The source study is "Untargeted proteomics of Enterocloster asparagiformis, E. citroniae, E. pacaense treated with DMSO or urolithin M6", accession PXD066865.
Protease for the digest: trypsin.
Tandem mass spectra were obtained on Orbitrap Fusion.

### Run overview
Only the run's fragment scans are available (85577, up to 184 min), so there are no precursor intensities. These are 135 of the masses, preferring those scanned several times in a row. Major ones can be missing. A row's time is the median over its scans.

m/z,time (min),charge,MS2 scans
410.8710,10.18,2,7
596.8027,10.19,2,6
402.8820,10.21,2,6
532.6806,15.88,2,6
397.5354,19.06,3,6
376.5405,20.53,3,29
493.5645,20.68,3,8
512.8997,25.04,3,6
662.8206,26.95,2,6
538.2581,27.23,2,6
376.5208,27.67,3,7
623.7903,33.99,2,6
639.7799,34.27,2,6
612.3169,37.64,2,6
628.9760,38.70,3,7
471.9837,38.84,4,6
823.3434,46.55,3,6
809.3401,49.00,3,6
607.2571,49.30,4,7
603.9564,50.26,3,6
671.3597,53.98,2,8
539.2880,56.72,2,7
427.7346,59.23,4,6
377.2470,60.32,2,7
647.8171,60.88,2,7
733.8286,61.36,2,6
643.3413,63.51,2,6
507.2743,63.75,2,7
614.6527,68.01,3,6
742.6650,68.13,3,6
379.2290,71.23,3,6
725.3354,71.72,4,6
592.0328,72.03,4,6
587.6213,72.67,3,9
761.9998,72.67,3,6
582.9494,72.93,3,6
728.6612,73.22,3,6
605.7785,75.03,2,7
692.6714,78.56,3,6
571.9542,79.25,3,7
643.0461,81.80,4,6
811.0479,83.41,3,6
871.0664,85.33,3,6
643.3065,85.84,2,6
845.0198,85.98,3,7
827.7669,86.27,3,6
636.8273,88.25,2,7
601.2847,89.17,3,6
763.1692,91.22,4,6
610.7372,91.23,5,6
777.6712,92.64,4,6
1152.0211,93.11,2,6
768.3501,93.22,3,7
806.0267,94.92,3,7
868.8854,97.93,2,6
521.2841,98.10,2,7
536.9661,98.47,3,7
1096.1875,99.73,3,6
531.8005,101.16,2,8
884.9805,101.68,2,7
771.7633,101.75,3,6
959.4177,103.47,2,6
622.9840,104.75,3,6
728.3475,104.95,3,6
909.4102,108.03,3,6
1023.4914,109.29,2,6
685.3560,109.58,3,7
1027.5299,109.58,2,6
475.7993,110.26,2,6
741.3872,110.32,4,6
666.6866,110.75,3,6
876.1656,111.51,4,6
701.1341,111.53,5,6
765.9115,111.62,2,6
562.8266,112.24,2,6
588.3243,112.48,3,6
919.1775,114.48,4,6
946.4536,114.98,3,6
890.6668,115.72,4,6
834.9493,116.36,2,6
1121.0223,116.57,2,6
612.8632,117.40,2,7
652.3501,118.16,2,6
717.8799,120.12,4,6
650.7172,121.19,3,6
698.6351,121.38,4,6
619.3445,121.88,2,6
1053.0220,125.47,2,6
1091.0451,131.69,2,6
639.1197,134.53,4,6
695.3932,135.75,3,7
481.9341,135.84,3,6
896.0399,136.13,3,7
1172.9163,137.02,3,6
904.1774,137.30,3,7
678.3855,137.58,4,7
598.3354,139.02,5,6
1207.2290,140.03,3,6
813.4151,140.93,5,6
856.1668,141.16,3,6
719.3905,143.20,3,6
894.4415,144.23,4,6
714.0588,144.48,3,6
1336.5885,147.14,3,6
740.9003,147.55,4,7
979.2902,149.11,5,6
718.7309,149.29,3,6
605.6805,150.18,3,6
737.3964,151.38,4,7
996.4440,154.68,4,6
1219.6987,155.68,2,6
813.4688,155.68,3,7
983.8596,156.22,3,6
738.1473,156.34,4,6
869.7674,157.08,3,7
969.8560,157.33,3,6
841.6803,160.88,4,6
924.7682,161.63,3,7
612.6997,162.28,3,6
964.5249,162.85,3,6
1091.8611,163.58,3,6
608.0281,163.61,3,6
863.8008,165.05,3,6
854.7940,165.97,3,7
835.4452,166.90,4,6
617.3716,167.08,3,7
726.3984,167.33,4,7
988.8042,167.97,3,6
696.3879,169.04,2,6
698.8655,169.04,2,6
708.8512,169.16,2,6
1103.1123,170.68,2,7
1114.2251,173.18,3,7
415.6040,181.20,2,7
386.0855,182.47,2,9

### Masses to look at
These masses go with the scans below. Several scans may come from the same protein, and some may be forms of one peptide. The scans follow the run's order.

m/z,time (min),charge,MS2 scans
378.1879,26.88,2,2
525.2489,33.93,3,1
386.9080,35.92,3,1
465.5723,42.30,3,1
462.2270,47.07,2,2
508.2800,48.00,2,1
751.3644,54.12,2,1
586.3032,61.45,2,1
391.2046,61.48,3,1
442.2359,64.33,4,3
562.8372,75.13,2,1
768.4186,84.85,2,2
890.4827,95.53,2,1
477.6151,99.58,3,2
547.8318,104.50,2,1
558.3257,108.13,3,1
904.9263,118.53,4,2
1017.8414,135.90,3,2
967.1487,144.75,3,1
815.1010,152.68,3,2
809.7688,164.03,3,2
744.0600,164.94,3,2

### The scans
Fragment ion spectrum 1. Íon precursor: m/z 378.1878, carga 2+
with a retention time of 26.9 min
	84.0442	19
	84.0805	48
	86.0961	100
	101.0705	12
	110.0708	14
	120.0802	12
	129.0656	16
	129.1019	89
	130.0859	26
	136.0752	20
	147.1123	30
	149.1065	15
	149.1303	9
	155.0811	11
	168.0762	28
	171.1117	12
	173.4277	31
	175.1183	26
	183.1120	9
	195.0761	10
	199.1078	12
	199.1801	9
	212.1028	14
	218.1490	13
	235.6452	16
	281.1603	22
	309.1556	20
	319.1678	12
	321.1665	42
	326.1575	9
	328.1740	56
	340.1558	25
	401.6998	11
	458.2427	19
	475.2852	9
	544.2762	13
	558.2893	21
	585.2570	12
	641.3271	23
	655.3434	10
Identified fragments: nothing assigned
Best candidate: unassigned

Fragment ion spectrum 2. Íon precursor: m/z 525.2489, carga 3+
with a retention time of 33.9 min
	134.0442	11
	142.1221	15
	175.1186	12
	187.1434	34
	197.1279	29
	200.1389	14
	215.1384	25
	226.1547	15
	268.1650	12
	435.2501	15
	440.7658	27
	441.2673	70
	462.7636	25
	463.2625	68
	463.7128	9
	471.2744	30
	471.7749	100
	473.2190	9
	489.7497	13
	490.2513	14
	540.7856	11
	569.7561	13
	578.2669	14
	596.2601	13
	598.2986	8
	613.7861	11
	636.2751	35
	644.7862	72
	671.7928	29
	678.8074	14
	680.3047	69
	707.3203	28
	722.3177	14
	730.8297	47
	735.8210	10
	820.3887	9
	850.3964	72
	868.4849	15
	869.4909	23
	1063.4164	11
Identified fragments: 134.0442: y1, 187.1434: a2, 197.1279: b2-H2O, 215.1384: b2, 268.1650: b3-H2O, 596.2601: y10^2, 636.2751: y11-NH3^2, 644.7862: y11^2, 671.7928: y12-NH3^2, 680.3047: y12^2, 722.3177: y13-NH3^2, 730.8297: y13^2, 1063.4164: y9
Best candidate: LTAPKEENDKDAQD - 90%
From: Uncharacterized protein (CLOSTASPAR_06452, C0DAZ7, [Clostridium] asparagiforme)

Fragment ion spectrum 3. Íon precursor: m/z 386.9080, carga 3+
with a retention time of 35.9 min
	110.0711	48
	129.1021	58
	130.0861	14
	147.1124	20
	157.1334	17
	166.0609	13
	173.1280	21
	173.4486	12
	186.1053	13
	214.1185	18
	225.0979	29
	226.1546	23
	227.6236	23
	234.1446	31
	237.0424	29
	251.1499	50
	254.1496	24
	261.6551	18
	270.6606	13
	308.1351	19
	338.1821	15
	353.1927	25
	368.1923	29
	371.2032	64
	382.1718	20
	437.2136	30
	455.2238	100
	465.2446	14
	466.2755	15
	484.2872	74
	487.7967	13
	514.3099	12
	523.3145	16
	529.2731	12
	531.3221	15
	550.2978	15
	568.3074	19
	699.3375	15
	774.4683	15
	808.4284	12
Identified fragments: 129.1021: y1-H2O, 130.0861: y1-NH3, 147.1124: y1, 157.1334: a2, 487.7967: y8^2, 514.3099: y9-H2O^2, 523.3145: y9^2, 774.4683: y6
Best candidate: LATVKEELKK - 90%
From: Uncharacterized protein (CLOSTASPAR_06452, C0DAZ7, [Clostridium] asparagiforme)

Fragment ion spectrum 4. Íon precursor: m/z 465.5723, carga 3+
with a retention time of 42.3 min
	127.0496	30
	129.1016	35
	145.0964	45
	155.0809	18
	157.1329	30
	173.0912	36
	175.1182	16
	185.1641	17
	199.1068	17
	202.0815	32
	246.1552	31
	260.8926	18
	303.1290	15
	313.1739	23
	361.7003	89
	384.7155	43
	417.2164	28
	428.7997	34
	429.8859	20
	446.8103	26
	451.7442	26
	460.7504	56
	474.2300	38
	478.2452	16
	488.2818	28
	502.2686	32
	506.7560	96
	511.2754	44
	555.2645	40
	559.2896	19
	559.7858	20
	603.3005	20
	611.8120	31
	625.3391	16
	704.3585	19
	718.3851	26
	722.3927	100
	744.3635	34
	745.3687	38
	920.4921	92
Identified fragments: 145.0964: a2, 155.0809: b2-H2O, 173.0912: b2, 175.1182: y1, 199.1068: internal TP, 202.0815: internal SN, 246.1552: y2, 303.1290: internal TSN, 313.1739: y5^2, 361.7003: y6^2, 451.7442: y8-H2O^2, 460.7504: y8^2, 488.2818: y4, 502.2686: y9-H2O^2, 511.2754: y9^2, 559.2896: y10-H2O^2, 559.7858: y10-NH3^2, 603.3005: y11-NH3^2, 611.8120: y11^2, 625.3391: y5, 722.3927: y6, 920.4921: y8
Best candidate: ATSNTPTPHIEAR - 99%
From: Purine nucleoside phosphorylase DeoD-type (deoD, C0D090, [Clostridium] asparagiforme)

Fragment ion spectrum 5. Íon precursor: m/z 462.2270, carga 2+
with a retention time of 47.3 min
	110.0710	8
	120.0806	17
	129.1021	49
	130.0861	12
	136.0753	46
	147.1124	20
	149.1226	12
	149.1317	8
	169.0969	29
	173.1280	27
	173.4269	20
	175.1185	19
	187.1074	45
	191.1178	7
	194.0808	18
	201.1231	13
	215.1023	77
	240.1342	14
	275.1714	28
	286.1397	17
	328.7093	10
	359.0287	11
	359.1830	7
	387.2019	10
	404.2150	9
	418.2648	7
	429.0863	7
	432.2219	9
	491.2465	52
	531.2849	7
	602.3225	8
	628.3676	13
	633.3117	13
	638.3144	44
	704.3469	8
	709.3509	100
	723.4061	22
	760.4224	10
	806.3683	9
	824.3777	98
Identified fragments: 120.0806: immonium F, 129.1021: y1-H2O, 130.0861: y1-NH3, 147.1124: y1, 286.1397: b3, 491.2465: y4, 638.3144: y5
Best candidate: DGIFENTK - 55%
From: TraG P-loop domain-containing protein (WMQ36_02840, A0ABV1D2B8, Enterocloster hominis), if the peptide is right

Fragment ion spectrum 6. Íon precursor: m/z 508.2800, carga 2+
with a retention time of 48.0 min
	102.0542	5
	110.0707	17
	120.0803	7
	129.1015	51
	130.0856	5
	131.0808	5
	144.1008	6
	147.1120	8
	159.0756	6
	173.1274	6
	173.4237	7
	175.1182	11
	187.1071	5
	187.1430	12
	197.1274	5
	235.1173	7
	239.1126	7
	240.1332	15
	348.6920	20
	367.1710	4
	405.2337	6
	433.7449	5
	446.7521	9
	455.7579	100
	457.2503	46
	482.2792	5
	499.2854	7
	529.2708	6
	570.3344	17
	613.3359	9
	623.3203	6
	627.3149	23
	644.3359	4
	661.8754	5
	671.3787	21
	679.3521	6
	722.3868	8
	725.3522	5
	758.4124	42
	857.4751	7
Identified fragments: 131.0808: a2, 159.0756: b2, 175.1182: y1, 240.1332: b3-H2O, 457.2503: y4, 570.3344: y5, 671.3787: y6, 758.4124: y7, 857.4751: y8
Best candidate: GTVSTLPNAR - 99%
From: Endonuclease MutS2 (mutS2, C0CT82, [Clostridium] asparagiforme)

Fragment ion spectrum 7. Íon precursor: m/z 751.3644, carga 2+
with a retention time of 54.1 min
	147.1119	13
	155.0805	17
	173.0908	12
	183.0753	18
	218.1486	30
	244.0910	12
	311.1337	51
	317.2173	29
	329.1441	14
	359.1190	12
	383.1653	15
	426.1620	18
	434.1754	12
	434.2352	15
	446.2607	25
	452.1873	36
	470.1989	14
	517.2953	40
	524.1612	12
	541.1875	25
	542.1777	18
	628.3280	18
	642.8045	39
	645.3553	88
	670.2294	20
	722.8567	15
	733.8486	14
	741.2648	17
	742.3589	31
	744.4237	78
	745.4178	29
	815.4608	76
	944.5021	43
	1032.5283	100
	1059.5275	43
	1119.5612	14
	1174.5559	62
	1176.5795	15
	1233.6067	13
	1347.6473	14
Identified fragments: 155.0805: b2, 383.1653: b6, 434.2352: y4, 452.1873: b7-H2O, 470.1989: b7, 722.8567: y16^2, 742.3589: prec-H2O^2, 1032.5283: y10, 1119.5612: y11, 1176.5795: y12, 1233.6067: y13, 1347.6473: y15
Best candidate: GPGGGGSPSSEVVSATR - 90%
From: NlpC/P60 family protein (WMQ36_29835, A0ABV1DFN8, Enterocloster hominis)
Probably co-isolated: EAQDDEAVQAEVAK (2+, m/z 751.85): 147.1119: y1, 218.1486: y2, 317.2173: y3, 329.1441: b3, 446.2607: y4, 517.2953: y5, 645.3553: y6, 744.4237: y7, 815.4608: y8, 944.5021: y9, 1059.5275: y10, 1174.5559: y11

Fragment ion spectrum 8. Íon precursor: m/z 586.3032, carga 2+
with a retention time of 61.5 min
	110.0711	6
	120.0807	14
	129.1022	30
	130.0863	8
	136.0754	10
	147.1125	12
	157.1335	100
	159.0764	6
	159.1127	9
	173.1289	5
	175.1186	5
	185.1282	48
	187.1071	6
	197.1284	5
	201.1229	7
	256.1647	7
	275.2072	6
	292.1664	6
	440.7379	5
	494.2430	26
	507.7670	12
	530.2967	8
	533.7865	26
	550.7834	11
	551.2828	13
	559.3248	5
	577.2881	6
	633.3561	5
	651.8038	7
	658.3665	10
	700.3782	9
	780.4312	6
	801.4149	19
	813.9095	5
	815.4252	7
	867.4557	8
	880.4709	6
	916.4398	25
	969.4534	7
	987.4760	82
Identified fragments: 120.0807: immonium F, 129.1022: y1-H2O, 130.0863: y1-NH3, 136.0754: immonium Y, 147.1125: y1, 157.1335: a2, 185.1282: b2, 256.1647: b3, 275.2072: y2, 292.1664: internal YK, 494.2430: y8^2, 550.7834: y9^2, 551.2828: y9^2 iso1, 801.4149: y6, 916.4398: y7, 987.4760: y8
Best candidate: ALADTDFYKK - 99%
From: Respiratory-chain NADH dehydrogenase 51 Kd subunit (CLOSTASPAR_04869, C0D6H2, [Clostridium] asparagiforme)

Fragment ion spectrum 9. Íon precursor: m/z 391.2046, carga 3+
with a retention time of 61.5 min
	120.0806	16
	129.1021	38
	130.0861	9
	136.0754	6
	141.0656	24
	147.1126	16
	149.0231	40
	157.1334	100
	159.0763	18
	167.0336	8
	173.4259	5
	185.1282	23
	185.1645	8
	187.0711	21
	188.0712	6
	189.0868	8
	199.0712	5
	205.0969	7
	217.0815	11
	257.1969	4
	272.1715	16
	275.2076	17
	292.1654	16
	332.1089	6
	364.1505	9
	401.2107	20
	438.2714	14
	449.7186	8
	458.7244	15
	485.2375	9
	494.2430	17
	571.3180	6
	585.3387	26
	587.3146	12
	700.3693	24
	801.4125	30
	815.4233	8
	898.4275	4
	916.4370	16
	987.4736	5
The same neutral mass as scan 8, in a different charge state and at about the same time. The peaks in common include scan 8's b2, y1, y2, y6, y7, y8 and y8^2.
Identified fragments: 120.0806: immonium F, 129.1021: y1-H2O, 130.0861: y1-NH3, 136.0754: immonium Y, 147.1126: y1, 157.1334: a2, 159.0763: internal AD-CO, 185.1282: b2, 187.0711: internal AD, 189.0868: internal DT-CO, 199.0712: internal DT-H2O, 217.0815: internal DT, 257.1969: y2-H2O, 275.2076: y2, 292.1654: internal YK, 332.1089: internal DTD, 364.1505: internal TDF, 401.2107: y6^2, 438.2714: y3, 449.7186: y7-H2O^2, 458.7244: y7^2, 485.2375: y8-H2O^2, 494.2430: y8^2, 585.3387: y4, 700.3693: y5, 801.4125: y6, 898.4275: y7-H2O, 916.4370: y7, 987.4736: y8
Best candidate: ALADTDFYKK - 99%
From: Respiratory-chain NADH dehydrogenase 51 Kd subunit (CLOSTASPAR_04869, C0D6H2, [Clostridium] asparagiforme)

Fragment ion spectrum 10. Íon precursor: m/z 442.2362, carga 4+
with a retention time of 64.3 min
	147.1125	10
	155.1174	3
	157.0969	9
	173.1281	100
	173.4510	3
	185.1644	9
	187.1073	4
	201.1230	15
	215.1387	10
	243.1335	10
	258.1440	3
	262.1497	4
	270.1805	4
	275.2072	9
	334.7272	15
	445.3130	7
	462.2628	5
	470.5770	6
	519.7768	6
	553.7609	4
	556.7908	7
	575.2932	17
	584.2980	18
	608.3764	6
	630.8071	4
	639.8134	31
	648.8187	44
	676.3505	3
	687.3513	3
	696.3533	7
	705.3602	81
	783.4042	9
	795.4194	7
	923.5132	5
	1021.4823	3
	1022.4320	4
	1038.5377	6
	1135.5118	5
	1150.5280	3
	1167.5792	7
Identified fragments: nothing assigned
Best candidate: unassigned

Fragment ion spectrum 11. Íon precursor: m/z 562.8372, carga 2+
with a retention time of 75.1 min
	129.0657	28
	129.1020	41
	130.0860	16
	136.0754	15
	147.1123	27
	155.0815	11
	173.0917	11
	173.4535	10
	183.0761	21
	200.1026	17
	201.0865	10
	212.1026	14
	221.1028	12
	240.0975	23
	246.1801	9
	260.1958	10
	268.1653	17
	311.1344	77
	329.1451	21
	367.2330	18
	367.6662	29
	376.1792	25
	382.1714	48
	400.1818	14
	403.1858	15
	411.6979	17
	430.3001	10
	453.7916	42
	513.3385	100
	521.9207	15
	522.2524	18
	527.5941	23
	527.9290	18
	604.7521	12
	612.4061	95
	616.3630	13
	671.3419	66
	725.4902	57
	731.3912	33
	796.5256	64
Identified fragments: 129.1020: y1-H2O, 130.0860: y1-NH3, 147.1123: y1, 173.0917: a2, 183.0761: b2-H2O, 200.1026: internal AQ, 201.0865: b2, 246.1801: y2, 268.1653: internal VPA, 311.1344: b3-H2O, 329.1451: b3, 367.2330: internal VPAV, 382.1714: b4-H2O, 400.1818: b4, 513.3385: y5, 612.4061: y6, 725.4902: y7, 796.5256: y8
Best candidate: EAQAIVPAVVK - 99%
From: nicotinamidase (CLOSTASPAR_05673, C0D8S4, [Clostridium] asparagiforme)

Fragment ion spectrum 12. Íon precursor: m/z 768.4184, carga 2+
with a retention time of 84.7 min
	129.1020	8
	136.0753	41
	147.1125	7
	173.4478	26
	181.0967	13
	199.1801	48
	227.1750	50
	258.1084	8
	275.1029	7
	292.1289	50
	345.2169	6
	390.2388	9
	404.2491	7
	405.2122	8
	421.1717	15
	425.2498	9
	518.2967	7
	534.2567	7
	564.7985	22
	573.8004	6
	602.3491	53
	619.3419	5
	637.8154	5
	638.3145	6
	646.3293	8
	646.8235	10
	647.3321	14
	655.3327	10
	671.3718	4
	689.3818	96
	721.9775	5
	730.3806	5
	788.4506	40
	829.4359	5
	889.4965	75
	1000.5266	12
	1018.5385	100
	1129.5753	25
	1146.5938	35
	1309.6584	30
Identified fragments: 129.1020: y1-H2O, 136.0753: immonium Y, 147.1125: y1, 199.1801: a2, 227.1750: b2, 258.1084: internal QE, 292.1289: internal YQ, 390.2388: b3, 404.2491: y4, 405.2122: internal LYQ, 421.1717: internal YQE, 518.2967: b4, 534.2567: internal LYQE, 564.7985: y11-H2O^2, 573.8004: y11^2, 602.3491: y6, 619.3419: a5, 646.3293: y12-H2O^2, 646.8235: y12-NH3^2, 647.3321: b5, 655.3327: y12^2, 671.3718: y7-H2O, 689.3818: y7, 730.3806: b6-H2O, 788.4506: y8, 829.4359: b7-H2O, 889.4965: y9, 1000.5266: y10-H2O, 1018.5385: y10, 1129.5753: y11-NH3, 1146.5938: y11, 1309.6584: y12
Best candidate: LLYQETVSPTGSIK - 99%
From: Respiratory-chain NADH dehydrogenase 51 Kd subunit (CLOSTASPAR_04869, C0D6H2, [Clostridium] asparagiforme)

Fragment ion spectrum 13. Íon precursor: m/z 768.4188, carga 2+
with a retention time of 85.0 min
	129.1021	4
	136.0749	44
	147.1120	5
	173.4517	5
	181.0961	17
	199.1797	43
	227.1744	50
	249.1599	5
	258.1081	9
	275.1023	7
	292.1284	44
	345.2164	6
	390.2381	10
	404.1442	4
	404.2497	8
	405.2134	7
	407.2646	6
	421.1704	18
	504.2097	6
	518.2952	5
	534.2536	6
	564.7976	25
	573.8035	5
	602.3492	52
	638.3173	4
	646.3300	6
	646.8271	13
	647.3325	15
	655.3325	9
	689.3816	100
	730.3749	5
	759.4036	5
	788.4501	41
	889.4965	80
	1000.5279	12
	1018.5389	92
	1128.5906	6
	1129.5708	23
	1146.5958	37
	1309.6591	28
The same precursor as scan 12 and at about the same time. The peaks in common include that scan's y7, y8, y9, y10, y11, y11^2, y12 and y12^2.
Identified fragments: 129.1021: y1-H2O, 136.0749: immonium Y, 147.1120: y1, 199.1797: a2, 227.1744: b2, 258.1081: internal QE, 292.1284: internal YQ, 390.2381: b3, 404.2497: y4, 405.2134: internal LYQ, 421.1704: internal YQE, 518.2952: b4, 534.2536: internal LYQE, 564.7976: y11-H2O^2, 573.8035: y11^2, 602.3492: y6, 646.3300: y12-H2O^2, 647.3325: b5, 655.3325: y12^2, 689.3816: y7, 730.3749: b6-H2O, 788.4501: y8, 889.4965: y9, 1000.5279: y10-H2O, 1018.5389: y10, 1128.5906: y11-H2O, 1129.5708: y11-NH3, 1146.5958: y11, 1309.6591: y12
Best candidate: LLYQETVSPTGSIK - 99%
From: Respiratory-chain NADH dehydrogenase 51 Kd subunit (CLOSTASPAR_04869, C0D6H2, [Clostridium] asparagiforme)

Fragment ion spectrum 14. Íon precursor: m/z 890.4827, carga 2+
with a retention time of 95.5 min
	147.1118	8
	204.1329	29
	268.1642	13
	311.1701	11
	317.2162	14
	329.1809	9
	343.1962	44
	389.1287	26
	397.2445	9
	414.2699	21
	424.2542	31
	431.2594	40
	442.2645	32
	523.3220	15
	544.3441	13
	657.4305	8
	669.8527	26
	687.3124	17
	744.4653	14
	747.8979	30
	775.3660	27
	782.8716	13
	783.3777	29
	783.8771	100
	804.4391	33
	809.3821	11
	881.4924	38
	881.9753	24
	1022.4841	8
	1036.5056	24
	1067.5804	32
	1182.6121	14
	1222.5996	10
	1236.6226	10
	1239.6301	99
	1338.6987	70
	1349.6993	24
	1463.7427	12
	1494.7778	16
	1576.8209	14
Identified fragments: nothing assigned
Best candidate: not identified

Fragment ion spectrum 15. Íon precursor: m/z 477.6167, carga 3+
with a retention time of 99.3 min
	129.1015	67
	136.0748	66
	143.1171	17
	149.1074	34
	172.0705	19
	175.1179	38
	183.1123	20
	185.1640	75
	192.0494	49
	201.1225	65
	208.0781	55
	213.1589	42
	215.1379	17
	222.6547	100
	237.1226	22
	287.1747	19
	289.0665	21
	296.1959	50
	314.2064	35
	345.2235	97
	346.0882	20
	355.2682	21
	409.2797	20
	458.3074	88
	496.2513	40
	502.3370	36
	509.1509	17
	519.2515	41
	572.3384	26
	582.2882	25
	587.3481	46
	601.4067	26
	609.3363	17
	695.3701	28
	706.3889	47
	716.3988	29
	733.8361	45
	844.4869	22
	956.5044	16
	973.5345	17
Identified fragments: 175.1179: y1, 345.2235: y3, 355.2682: b3, 458.3074: y4, 502.3370: b4, 587.3481: y5, 601.4067: b5, 716.3988: y6, 844.4869: b7, 956.5044: b8-NH3, 973.5345: b8
Best candidate: KLIFVNEELGIR - 99%
From: ATP phosphoribosyltransferase (hisG, A0A3E2VHP1, Enterocloster citroniae)

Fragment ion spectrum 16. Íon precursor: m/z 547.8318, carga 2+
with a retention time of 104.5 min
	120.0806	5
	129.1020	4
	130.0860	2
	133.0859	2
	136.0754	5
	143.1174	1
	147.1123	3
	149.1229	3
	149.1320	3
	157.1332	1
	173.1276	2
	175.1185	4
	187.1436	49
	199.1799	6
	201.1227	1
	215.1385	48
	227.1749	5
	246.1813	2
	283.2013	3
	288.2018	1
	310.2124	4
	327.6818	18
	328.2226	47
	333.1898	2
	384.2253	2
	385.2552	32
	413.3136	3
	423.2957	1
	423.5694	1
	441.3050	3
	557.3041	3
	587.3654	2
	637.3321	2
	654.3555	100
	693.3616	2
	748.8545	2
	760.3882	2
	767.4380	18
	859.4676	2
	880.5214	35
Identified fragments: 175.1185: y1, 187.1436: a2, 199.1799: internal IL-CO, 215.1385: b2, 227.1749: internal IL, 288.2018: y2, 310.2124: b3-H2O, 327.6818: y6^2, 328.2226: b3, 384.2253: y7^2, 385.2552: y3, 413.3136: a4, 423.2957: b4-H2O, 441.3050: b4, 557.3041: y5, 637.3321: y6-NH3, 654.3555: y6, 767.4380: y7, 880.5214: y8
Best candidate: TILLPGDPLR - 99%
From: Purine nucleoside phosphorylase DeoD-type (deoD, C0D090, [Clostridium] asparagiforme)

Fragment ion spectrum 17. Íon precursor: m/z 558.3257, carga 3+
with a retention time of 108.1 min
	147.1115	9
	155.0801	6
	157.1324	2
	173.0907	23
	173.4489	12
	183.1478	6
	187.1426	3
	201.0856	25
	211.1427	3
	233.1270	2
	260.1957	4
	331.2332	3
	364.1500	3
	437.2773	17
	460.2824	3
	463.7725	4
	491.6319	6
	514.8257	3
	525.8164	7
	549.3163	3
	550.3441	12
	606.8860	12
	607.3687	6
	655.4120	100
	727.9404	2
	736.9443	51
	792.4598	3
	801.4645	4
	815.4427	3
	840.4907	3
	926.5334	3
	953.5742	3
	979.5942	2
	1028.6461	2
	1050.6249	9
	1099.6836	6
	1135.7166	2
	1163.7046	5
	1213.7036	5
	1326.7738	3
Identified fragments: 147.1115: y1, 173.0907: a2, 183.1478: internal PI-CO, 201.0856: b2, 211.1427: internal PI, 260.1957: y2, 331.2332: y3, 364.1500: b3, 437.2773: y12^3, 491.6319: y13^3, 514.8257: y9^2, 550.3441: y10^2, 606.8860: y11^2, 655.4120: y12^2, 727.9404: y13-H2O^2, 736.9443: y13^2, 792.4598: y14-H2O^2, 801.4645: y14^2, 1028.6461: y9, 1099.6836: y10
Best candidate: AEYPIAVDRLTIAIK - 99%
From: Respiratory-chain NADH dehydrogenase 51 Kd subunit (CLOSTASPAR_04869, C0D6H2, [Clostridium] asparagiforme)

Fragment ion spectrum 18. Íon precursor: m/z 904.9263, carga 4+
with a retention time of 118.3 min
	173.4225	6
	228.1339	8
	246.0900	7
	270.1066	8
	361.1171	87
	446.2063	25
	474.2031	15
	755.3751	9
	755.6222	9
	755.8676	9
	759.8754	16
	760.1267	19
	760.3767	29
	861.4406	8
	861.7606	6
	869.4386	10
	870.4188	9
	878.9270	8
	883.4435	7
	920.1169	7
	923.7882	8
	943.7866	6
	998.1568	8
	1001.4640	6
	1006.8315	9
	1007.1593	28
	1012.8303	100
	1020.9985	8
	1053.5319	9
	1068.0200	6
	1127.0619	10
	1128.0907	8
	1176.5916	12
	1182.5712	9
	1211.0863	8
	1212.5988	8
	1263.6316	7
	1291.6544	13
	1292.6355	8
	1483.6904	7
Identified fragments: nothing assigned
Best candidate: unassigned

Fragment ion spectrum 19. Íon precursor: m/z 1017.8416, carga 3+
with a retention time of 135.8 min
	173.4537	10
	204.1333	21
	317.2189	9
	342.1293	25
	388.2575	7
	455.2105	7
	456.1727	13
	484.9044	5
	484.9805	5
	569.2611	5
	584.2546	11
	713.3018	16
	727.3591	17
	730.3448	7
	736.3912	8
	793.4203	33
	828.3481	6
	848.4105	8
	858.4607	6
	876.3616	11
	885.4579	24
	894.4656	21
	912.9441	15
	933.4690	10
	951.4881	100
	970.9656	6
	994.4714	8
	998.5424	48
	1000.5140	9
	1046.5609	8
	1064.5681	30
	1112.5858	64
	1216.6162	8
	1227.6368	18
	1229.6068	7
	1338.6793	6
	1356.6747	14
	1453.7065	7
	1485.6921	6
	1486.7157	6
Identified fragments: 204.1333: y2, 317.2189: y3, 342.1293: internal PED, 388.2575: y4, 455.2105: internal PEDI, 456.1727: internal NPED, 584.2546: internal PEDIE, 713.3018: internal PEDIEE, 727.3591: b13^2, 736.3912: y7, 793.4203: y8, 848.4105: b15^2, 885.4579: b8, 894.4656: y9, 912.9441: b16^2, 933.4690: y10-H2O, 951.4881: y10, 994.4714: b17^2, 998.5424: b9, 1046.5609: y11-H2O, 1064.5681: y11, 1112.5858: b10, 1227.6368: y12, 1338.6793: b12, 1356.6747: y13, 1453.7065: b13
Best candidate: IALRNC[+58.0055]GVINPEDIEEYIGTGGYQALGK - 90%
From: Respiratory-chain NADH dehydrogenase 51 Kd subunit (CLOSTASPAR_04869, C0D6H2, [Clostridium] asparagiforme)

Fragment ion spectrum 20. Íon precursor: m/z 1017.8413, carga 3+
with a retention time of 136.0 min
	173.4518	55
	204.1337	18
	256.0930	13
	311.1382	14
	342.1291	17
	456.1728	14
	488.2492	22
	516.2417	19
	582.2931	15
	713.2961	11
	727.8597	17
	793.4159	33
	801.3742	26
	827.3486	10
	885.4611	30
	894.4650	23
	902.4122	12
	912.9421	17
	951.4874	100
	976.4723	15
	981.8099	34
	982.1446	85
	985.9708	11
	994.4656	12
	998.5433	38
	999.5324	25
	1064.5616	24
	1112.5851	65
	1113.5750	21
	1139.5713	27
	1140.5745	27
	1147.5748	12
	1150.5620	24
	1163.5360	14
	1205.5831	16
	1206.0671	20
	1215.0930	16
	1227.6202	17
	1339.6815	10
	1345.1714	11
The same precursor as scan 19 and at about the same time. Recurring here: that scan's b10, b16^2, b17^2, y2, y8, y9, y10 and y11.
Identified fragments: 204.1337: y2, 342.1291: internal PED, 456.1728: internal NPED, 713.2961: internal PEDIEE, 793.4159: y8, 885.4611: b8, 894.4650: y9, 912.9421: b16^2, 951.4874: y10, 994.4656: b17^2, 998.5433: b9, 1064.5616: y11, 1112.5851: b10
Best candidate: IALRNC[+58.0055]GVINPEDIEEYIGTGGYQALGK - 90%
From: Respiratory-chain NADH dehydrogenase 51 Kd subunit (CLOSTASPAR_04869, C0D6H2, [Clostridium] asparagiforme)

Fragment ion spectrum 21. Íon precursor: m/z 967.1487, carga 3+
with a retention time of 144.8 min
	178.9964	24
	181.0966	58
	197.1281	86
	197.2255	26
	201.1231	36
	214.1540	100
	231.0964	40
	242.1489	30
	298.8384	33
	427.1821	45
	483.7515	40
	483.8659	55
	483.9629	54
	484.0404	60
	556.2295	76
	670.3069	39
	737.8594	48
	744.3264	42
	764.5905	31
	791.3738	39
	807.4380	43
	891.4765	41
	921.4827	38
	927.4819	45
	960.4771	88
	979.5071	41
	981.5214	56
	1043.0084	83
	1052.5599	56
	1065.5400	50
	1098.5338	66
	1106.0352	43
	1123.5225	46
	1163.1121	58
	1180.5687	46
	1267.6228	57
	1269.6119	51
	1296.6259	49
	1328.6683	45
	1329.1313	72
Identified fragments: nothing assigned
Best candidate: no peptide assigned

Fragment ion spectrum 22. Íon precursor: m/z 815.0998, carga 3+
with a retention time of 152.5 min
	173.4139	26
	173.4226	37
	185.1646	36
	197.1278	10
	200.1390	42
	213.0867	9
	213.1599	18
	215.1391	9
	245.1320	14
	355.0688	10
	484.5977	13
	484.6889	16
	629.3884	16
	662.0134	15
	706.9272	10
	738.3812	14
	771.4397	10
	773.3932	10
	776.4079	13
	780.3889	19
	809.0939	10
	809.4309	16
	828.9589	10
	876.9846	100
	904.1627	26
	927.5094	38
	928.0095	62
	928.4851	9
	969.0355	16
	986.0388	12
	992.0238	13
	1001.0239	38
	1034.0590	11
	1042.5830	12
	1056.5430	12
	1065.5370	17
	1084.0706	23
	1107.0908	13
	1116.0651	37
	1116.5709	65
Identified fragments: 185.1646: a2, 213.1599: b2, 629.3884: y6, 809.0939: prec-H2O^3, 809.4309: prec-NH3^3, 876.9846: y16^2, 927.5094: y17^2, 928.0095: y17^2 iso1, 992.0238: y18-H2O^2, 1001.0239: y18^2, 1056.5430: y19-H2O^2, 1065.5370: y19^2, 1084.0706: y20-CH4SO^2, 1116.0651: y20^2, 1116.5709: y20^2 iso1
Best candidate: VLTEM[Oxidation]TPDEVIQTLLDAGLRGR - 90%
From: Respiratory-chain NADH dehydrogenase 51 Kd subunit (CLOSTASPAR_04869, C0D6H2, [Clostridium] asparagiforme)

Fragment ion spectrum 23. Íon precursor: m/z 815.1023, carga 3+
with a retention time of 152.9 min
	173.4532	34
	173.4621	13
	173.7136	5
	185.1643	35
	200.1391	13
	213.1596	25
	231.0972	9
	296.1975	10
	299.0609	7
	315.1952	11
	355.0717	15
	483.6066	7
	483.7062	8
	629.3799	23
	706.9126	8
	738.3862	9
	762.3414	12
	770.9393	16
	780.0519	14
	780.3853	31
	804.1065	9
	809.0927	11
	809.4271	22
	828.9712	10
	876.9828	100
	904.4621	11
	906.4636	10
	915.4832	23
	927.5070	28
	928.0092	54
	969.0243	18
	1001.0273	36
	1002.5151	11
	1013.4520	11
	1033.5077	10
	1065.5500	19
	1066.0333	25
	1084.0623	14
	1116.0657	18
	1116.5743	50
Same precursor as scan 22 and at about the same time. Recurring here: that scan's b2, y6, y16^2, y17^2, y18^2, y19^2 and y20^2.
Identified fragments: 185.1643: a2, 213.1596: b2, 231.0972: internal TE, 296.1975: b3-H2O, 315.1952: y6^2, 629.3799: y6, 770.9393: y14^2, 809.0927: prec-H2O^3, 809.4271: prec-NH3^3, 876.9828: y16^2, 927.5070: y17^2, 928.0092: y17^2 iso1, 969.0243: y18-CH4SO^2, 1001.0273: y18^2, 1065.5500: y19^2, 1116.0657: y20^2
Best candidate: VLTEM[Oxidation]TPDEVIQTLLDAGLRGR - 90%
From: Respiratory-chain NADH dehydrogenase 51 Kd subunit (CLOSTASPAR_04869, C0D6H2, [Clostridium] asparagiforme)

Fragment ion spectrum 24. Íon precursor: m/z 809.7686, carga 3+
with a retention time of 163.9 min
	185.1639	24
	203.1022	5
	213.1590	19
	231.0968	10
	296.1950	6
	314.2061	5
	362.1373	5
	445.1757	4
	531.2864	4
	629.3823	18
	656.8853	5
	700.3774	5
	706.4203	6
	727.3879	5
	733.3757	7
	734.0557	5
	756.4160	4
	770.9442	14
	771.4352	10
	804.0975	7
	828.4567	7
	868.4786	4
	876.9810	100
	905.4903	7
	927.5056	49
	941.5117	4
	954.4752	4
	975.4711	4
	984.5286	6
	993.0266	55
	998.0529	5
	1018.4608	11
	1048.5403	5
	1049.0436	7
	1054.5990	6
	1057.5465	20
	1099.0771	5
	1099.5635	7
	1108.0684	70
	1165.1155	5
Against scan 22, this peptide measures about 15.99 Da lighter. The peaks in common include that scan's b2, y6, y16^2 and y17^2. Moved by the same mass, divided by the ion's charge: scan 22's y18^2 to 993.0266, y19^2 to 1057.5465, y20^2 to 1108.0684.
Identified fragments: 185.1639: a2, 203.1022: internal TE-CO, 213.1590: b2, 231.0968: internal TE, 296.1950: b3-H2O, 314.2061: b3, 362.1373: internal TEM, 445.1757: internal MTPD, 629.3823: y6, 656.8853: y12^2, 706.4203: y13^2, 727.3879: y7-NH3, 770.9442: y14^2, 804.0975: prec-NH3^3, 828.4567: y15^2, 876.9810: y16^2, 927.5056: y17^2, 993.0266: y18^2, 1048.5403: y19-H2O^2, 1049.0436: y19-H2O^2 iso1, 1054.5990: y10-NH3, 1057.5465: y19^2, 1099.5635: y20-NH3^2, 1108.0684: y20^2
Best candidate: VLTEMTPDEVIQTLLDAGLRGR - 90%
From: Respiratory-chain NADH dehydrogenase 51 Kd subunit (CLOSTASPAR_04869, C0D6H2, [Clostridium] asparagiforme)

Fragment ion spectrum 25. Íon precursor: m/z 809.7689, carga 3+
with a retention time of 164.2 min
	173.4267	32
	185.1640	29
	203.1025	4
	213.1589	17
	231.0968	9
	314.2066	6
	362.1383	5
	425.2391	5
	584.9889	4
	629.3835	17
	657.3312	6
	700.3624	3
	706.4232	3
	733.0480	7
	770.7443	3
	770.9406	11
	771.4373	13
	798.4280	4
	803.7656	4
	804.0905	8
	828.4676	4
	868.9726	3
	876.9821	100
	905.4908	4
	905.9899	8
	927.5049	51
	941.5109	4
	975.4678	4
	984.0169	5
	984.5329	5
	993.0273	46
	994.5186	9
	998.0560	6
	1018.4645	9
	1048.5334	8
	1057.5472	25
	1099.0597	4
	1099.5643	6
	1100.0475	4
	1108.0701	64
Same precursor as scan 24 and at about the same time. The peaks in common include that scan's y6, y13^2, y14^2, y16^2, y17^2, y18^2, y19^2 and y20^2.
Identified fragments: 185.1640: a2, 203.1025: internal TE-CO, 213.1589: b2, 231.0968: internal TE, 314.2066: b3, 362.1383: internal TEM, 425.2391: b4-H2O, 629.3835: y6, 657.3312: b6-H2O, 706.4232: y13^2, 770.9406: y14^2, 771.4373: y14^2 iso1, 803.7656: prec-H2O^3, 804.0905: prec-NH3^3, 876.9821: y16^2, 927.5049: y17^2, 984.0169: y18-H2O^2, 993.0273: y18^2, 1048.5334: y19-H2O^2, 1057.5472: y19^2, 1099.0597: y20-H2O^2, 1099.5643: y20-NH3^2, 1108.0701: y20^2
Best candidate: VLTEMTPDEVIQTLLDAGLRGR - 90%
From: Respiratory-chain NADH dehydrogenase 51 Kd subunit (CLOSTASPAR_04869, C0D6H2, [Clostridium] asparagiforme)

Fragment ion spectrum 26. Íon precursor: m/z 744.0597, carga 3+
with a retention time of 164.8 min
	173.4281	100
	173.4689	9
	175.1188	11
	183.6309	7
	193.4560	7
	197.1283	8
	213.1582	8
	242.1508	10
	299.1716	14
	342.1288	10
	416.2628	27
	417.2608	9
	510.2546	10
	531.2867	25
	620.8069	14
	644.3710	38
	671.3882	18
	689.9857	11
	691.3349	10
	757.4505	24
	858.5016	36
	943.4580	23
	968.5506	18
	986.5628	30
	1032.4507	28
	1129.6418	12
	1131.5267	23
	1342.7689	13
Identified fragments: 175.1188: y1, 213.1582: b2, 242.1508: internal IQ, 342.1288: internal PDE, 416.2628: y4, 531.2867: y5, 644.3710: y6, 691.3349: b6, 757.4505: y7, 858.5016: y8, 968.5506: y9-H2O, 986.5628: y9, 1032.4507: b9, 1131.5267: b10
Best candidate: VLTEM[Oxidation]TPDEVIQTLLDAGLR - 99%
From: Respiratory-chain NADH dehydrogenase 51 Kd subunit (CLOSTASPAR_04869, C0D6H2, [Clostridium] asparagiforme)

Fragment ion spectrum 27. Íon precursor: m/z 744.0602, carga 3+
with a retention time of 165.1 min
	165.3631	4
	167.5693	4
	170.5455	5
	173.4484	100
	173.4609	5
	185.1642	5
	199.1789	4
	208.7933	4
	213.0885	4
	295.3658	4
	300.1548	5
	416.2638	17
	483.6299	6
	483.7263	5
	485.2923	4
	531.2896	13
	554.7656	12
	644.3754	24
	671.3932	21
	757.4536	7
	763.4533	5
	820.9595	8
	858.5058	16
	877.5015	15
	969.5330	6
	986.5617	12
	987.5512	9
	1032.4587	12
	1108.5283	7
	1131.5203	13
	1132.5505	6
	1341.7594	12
The same precursor as scan 26 and at about the same time. Recurring here: that scan's b9, b10, y4, y5, y6, y7, y8 and y9.
Identified fragments: 185.1642: a2, 300.1548: internal LDA, 416.2638: y4, 531.2896: y5, 644.3754: y6, 757.4536: y7, 820.9595: y15^2, 858.5058: y8, 969.5330: y9-NH3, 986.5617: y9, 1032.4587: b9, 1131.5203: b10
Best candidate: VLTEM[Oxidation]TPDEVIQTLLDAGLR - 90%
From: Respiratory-chain NADH dehydrogenase 51 Kd subunit (CLOSTASPAR_04869, C0D6H2, [Clostridium] asparagiforme)

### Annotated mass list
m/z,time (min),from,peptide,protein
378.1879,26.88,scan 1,unknown,-
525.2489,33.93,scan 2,LTAPKEENDKDAQD,Uncharacterized protein (C0DAZ7)
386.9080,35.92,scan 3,LATVKEELKK,Uncharacterized protein (C0DAZ7)
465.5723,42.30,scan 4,ATSNTPTPHIEAR,deoD
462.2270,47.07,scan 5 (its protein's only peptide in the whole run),DGIFENTK (uncertain),"TraG P-loop domain-containing protein (A0ABV1D2B8), if the peptide is right (rests on one peptide)"
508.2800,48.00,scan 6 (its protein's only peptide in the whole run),GTVSTLPNAR,mutS2 (rests on one peptide)
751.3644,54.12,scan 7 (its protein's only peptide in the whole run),GPGGGGSPSSEVVSATR,NlpC/P60 family protein (A0ABV1DFN8) (rests on one peptide)
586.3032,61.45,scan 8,ALADTDFYKK,Respiratory-chain NADH dehydrogenase 51 Kd subunit (C0D6H2)
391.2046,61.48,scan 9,ALADTDFYKK,Respiratory-chain NADH dehydrogenase 51 Kd subunit (C0D6H2)
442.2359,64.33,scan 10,unknown,-
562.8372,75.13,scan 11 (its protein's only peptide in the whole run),EAQAIVPAVVK,nicotinamidase (C0D8S4) (rests on one peptide)
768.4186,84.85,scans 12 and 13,LLYQETVSPTGSIK,Respiratory-chain NADH dehydrogenase 51 Kd subunit (C0D6H2)
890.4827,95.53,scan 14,unknown,-
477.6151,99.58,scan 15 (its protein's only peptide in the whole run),KLIFVNEELGIR,hisG (rests on one peptide)
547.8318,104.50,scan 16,TILLPGDPLR,deoD
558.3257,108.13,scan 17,AEYPIAVDRLTIAIK,Respiratory-chain NADH dehydrogenase 51 Kd subunit (C0D6H2)
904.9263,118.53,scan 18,unknown,-
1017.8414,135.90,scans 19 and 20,IALRNC[+58.0055]GVINPEDIEEYIGTGGYQALGK,Respiratory-chain NADH dehydrogenase 51 Kd subunit (C0D6H2)
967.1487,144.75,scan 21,unknown,-
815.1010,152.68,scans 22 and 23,VLTEM[Oxidation]TPDEVIQTLLDAGLRGR,Respiratory-chain NADH dehydrogenase 51 Kd subunit (C0D6H2)
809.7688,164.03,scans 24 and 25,VLTEMTPDEVIQTLLDAGLRGR,Respiratory-chain NADH dehydrogenase 51 Kd subunit (C0D6H2)
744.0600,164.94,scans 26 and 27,VLTEM[Oxidation]TPDEVIQTLLDAGLR,Respiratory-chain NADH dehydrogenase 51 Kd subunit (C0D6H2)

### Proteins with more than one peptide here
- Scans 2 and 3: 2 peptides of Uncharacterized protein (CLOSTASPAR_06452, C0DAZ7, [Clostridium] asparagiforme). These scans cover residues 17-40 of its 40 residues.
- Scans 4 and 16: 2 peptides of Purine nucleoside phosphorylase DeoD-type (deoD, C0D090, [Clostridium] asparagiforme). These scans cover residues 8-20 and 27-36 of its 246 residues.
- Scans 8, 9, 12, 13, 17, 19, 20, 22, 23, 24, 25, 26 and 27: 6 peptides of Respiratory-chain NADH dehydrogenase 51 Kd subunit (CLOSTASPAR_04869, C0D6H2, [Clostridium] asparagiforme). These scans cover residues 68-91, 95-144 and 215-229 of its 350 residues.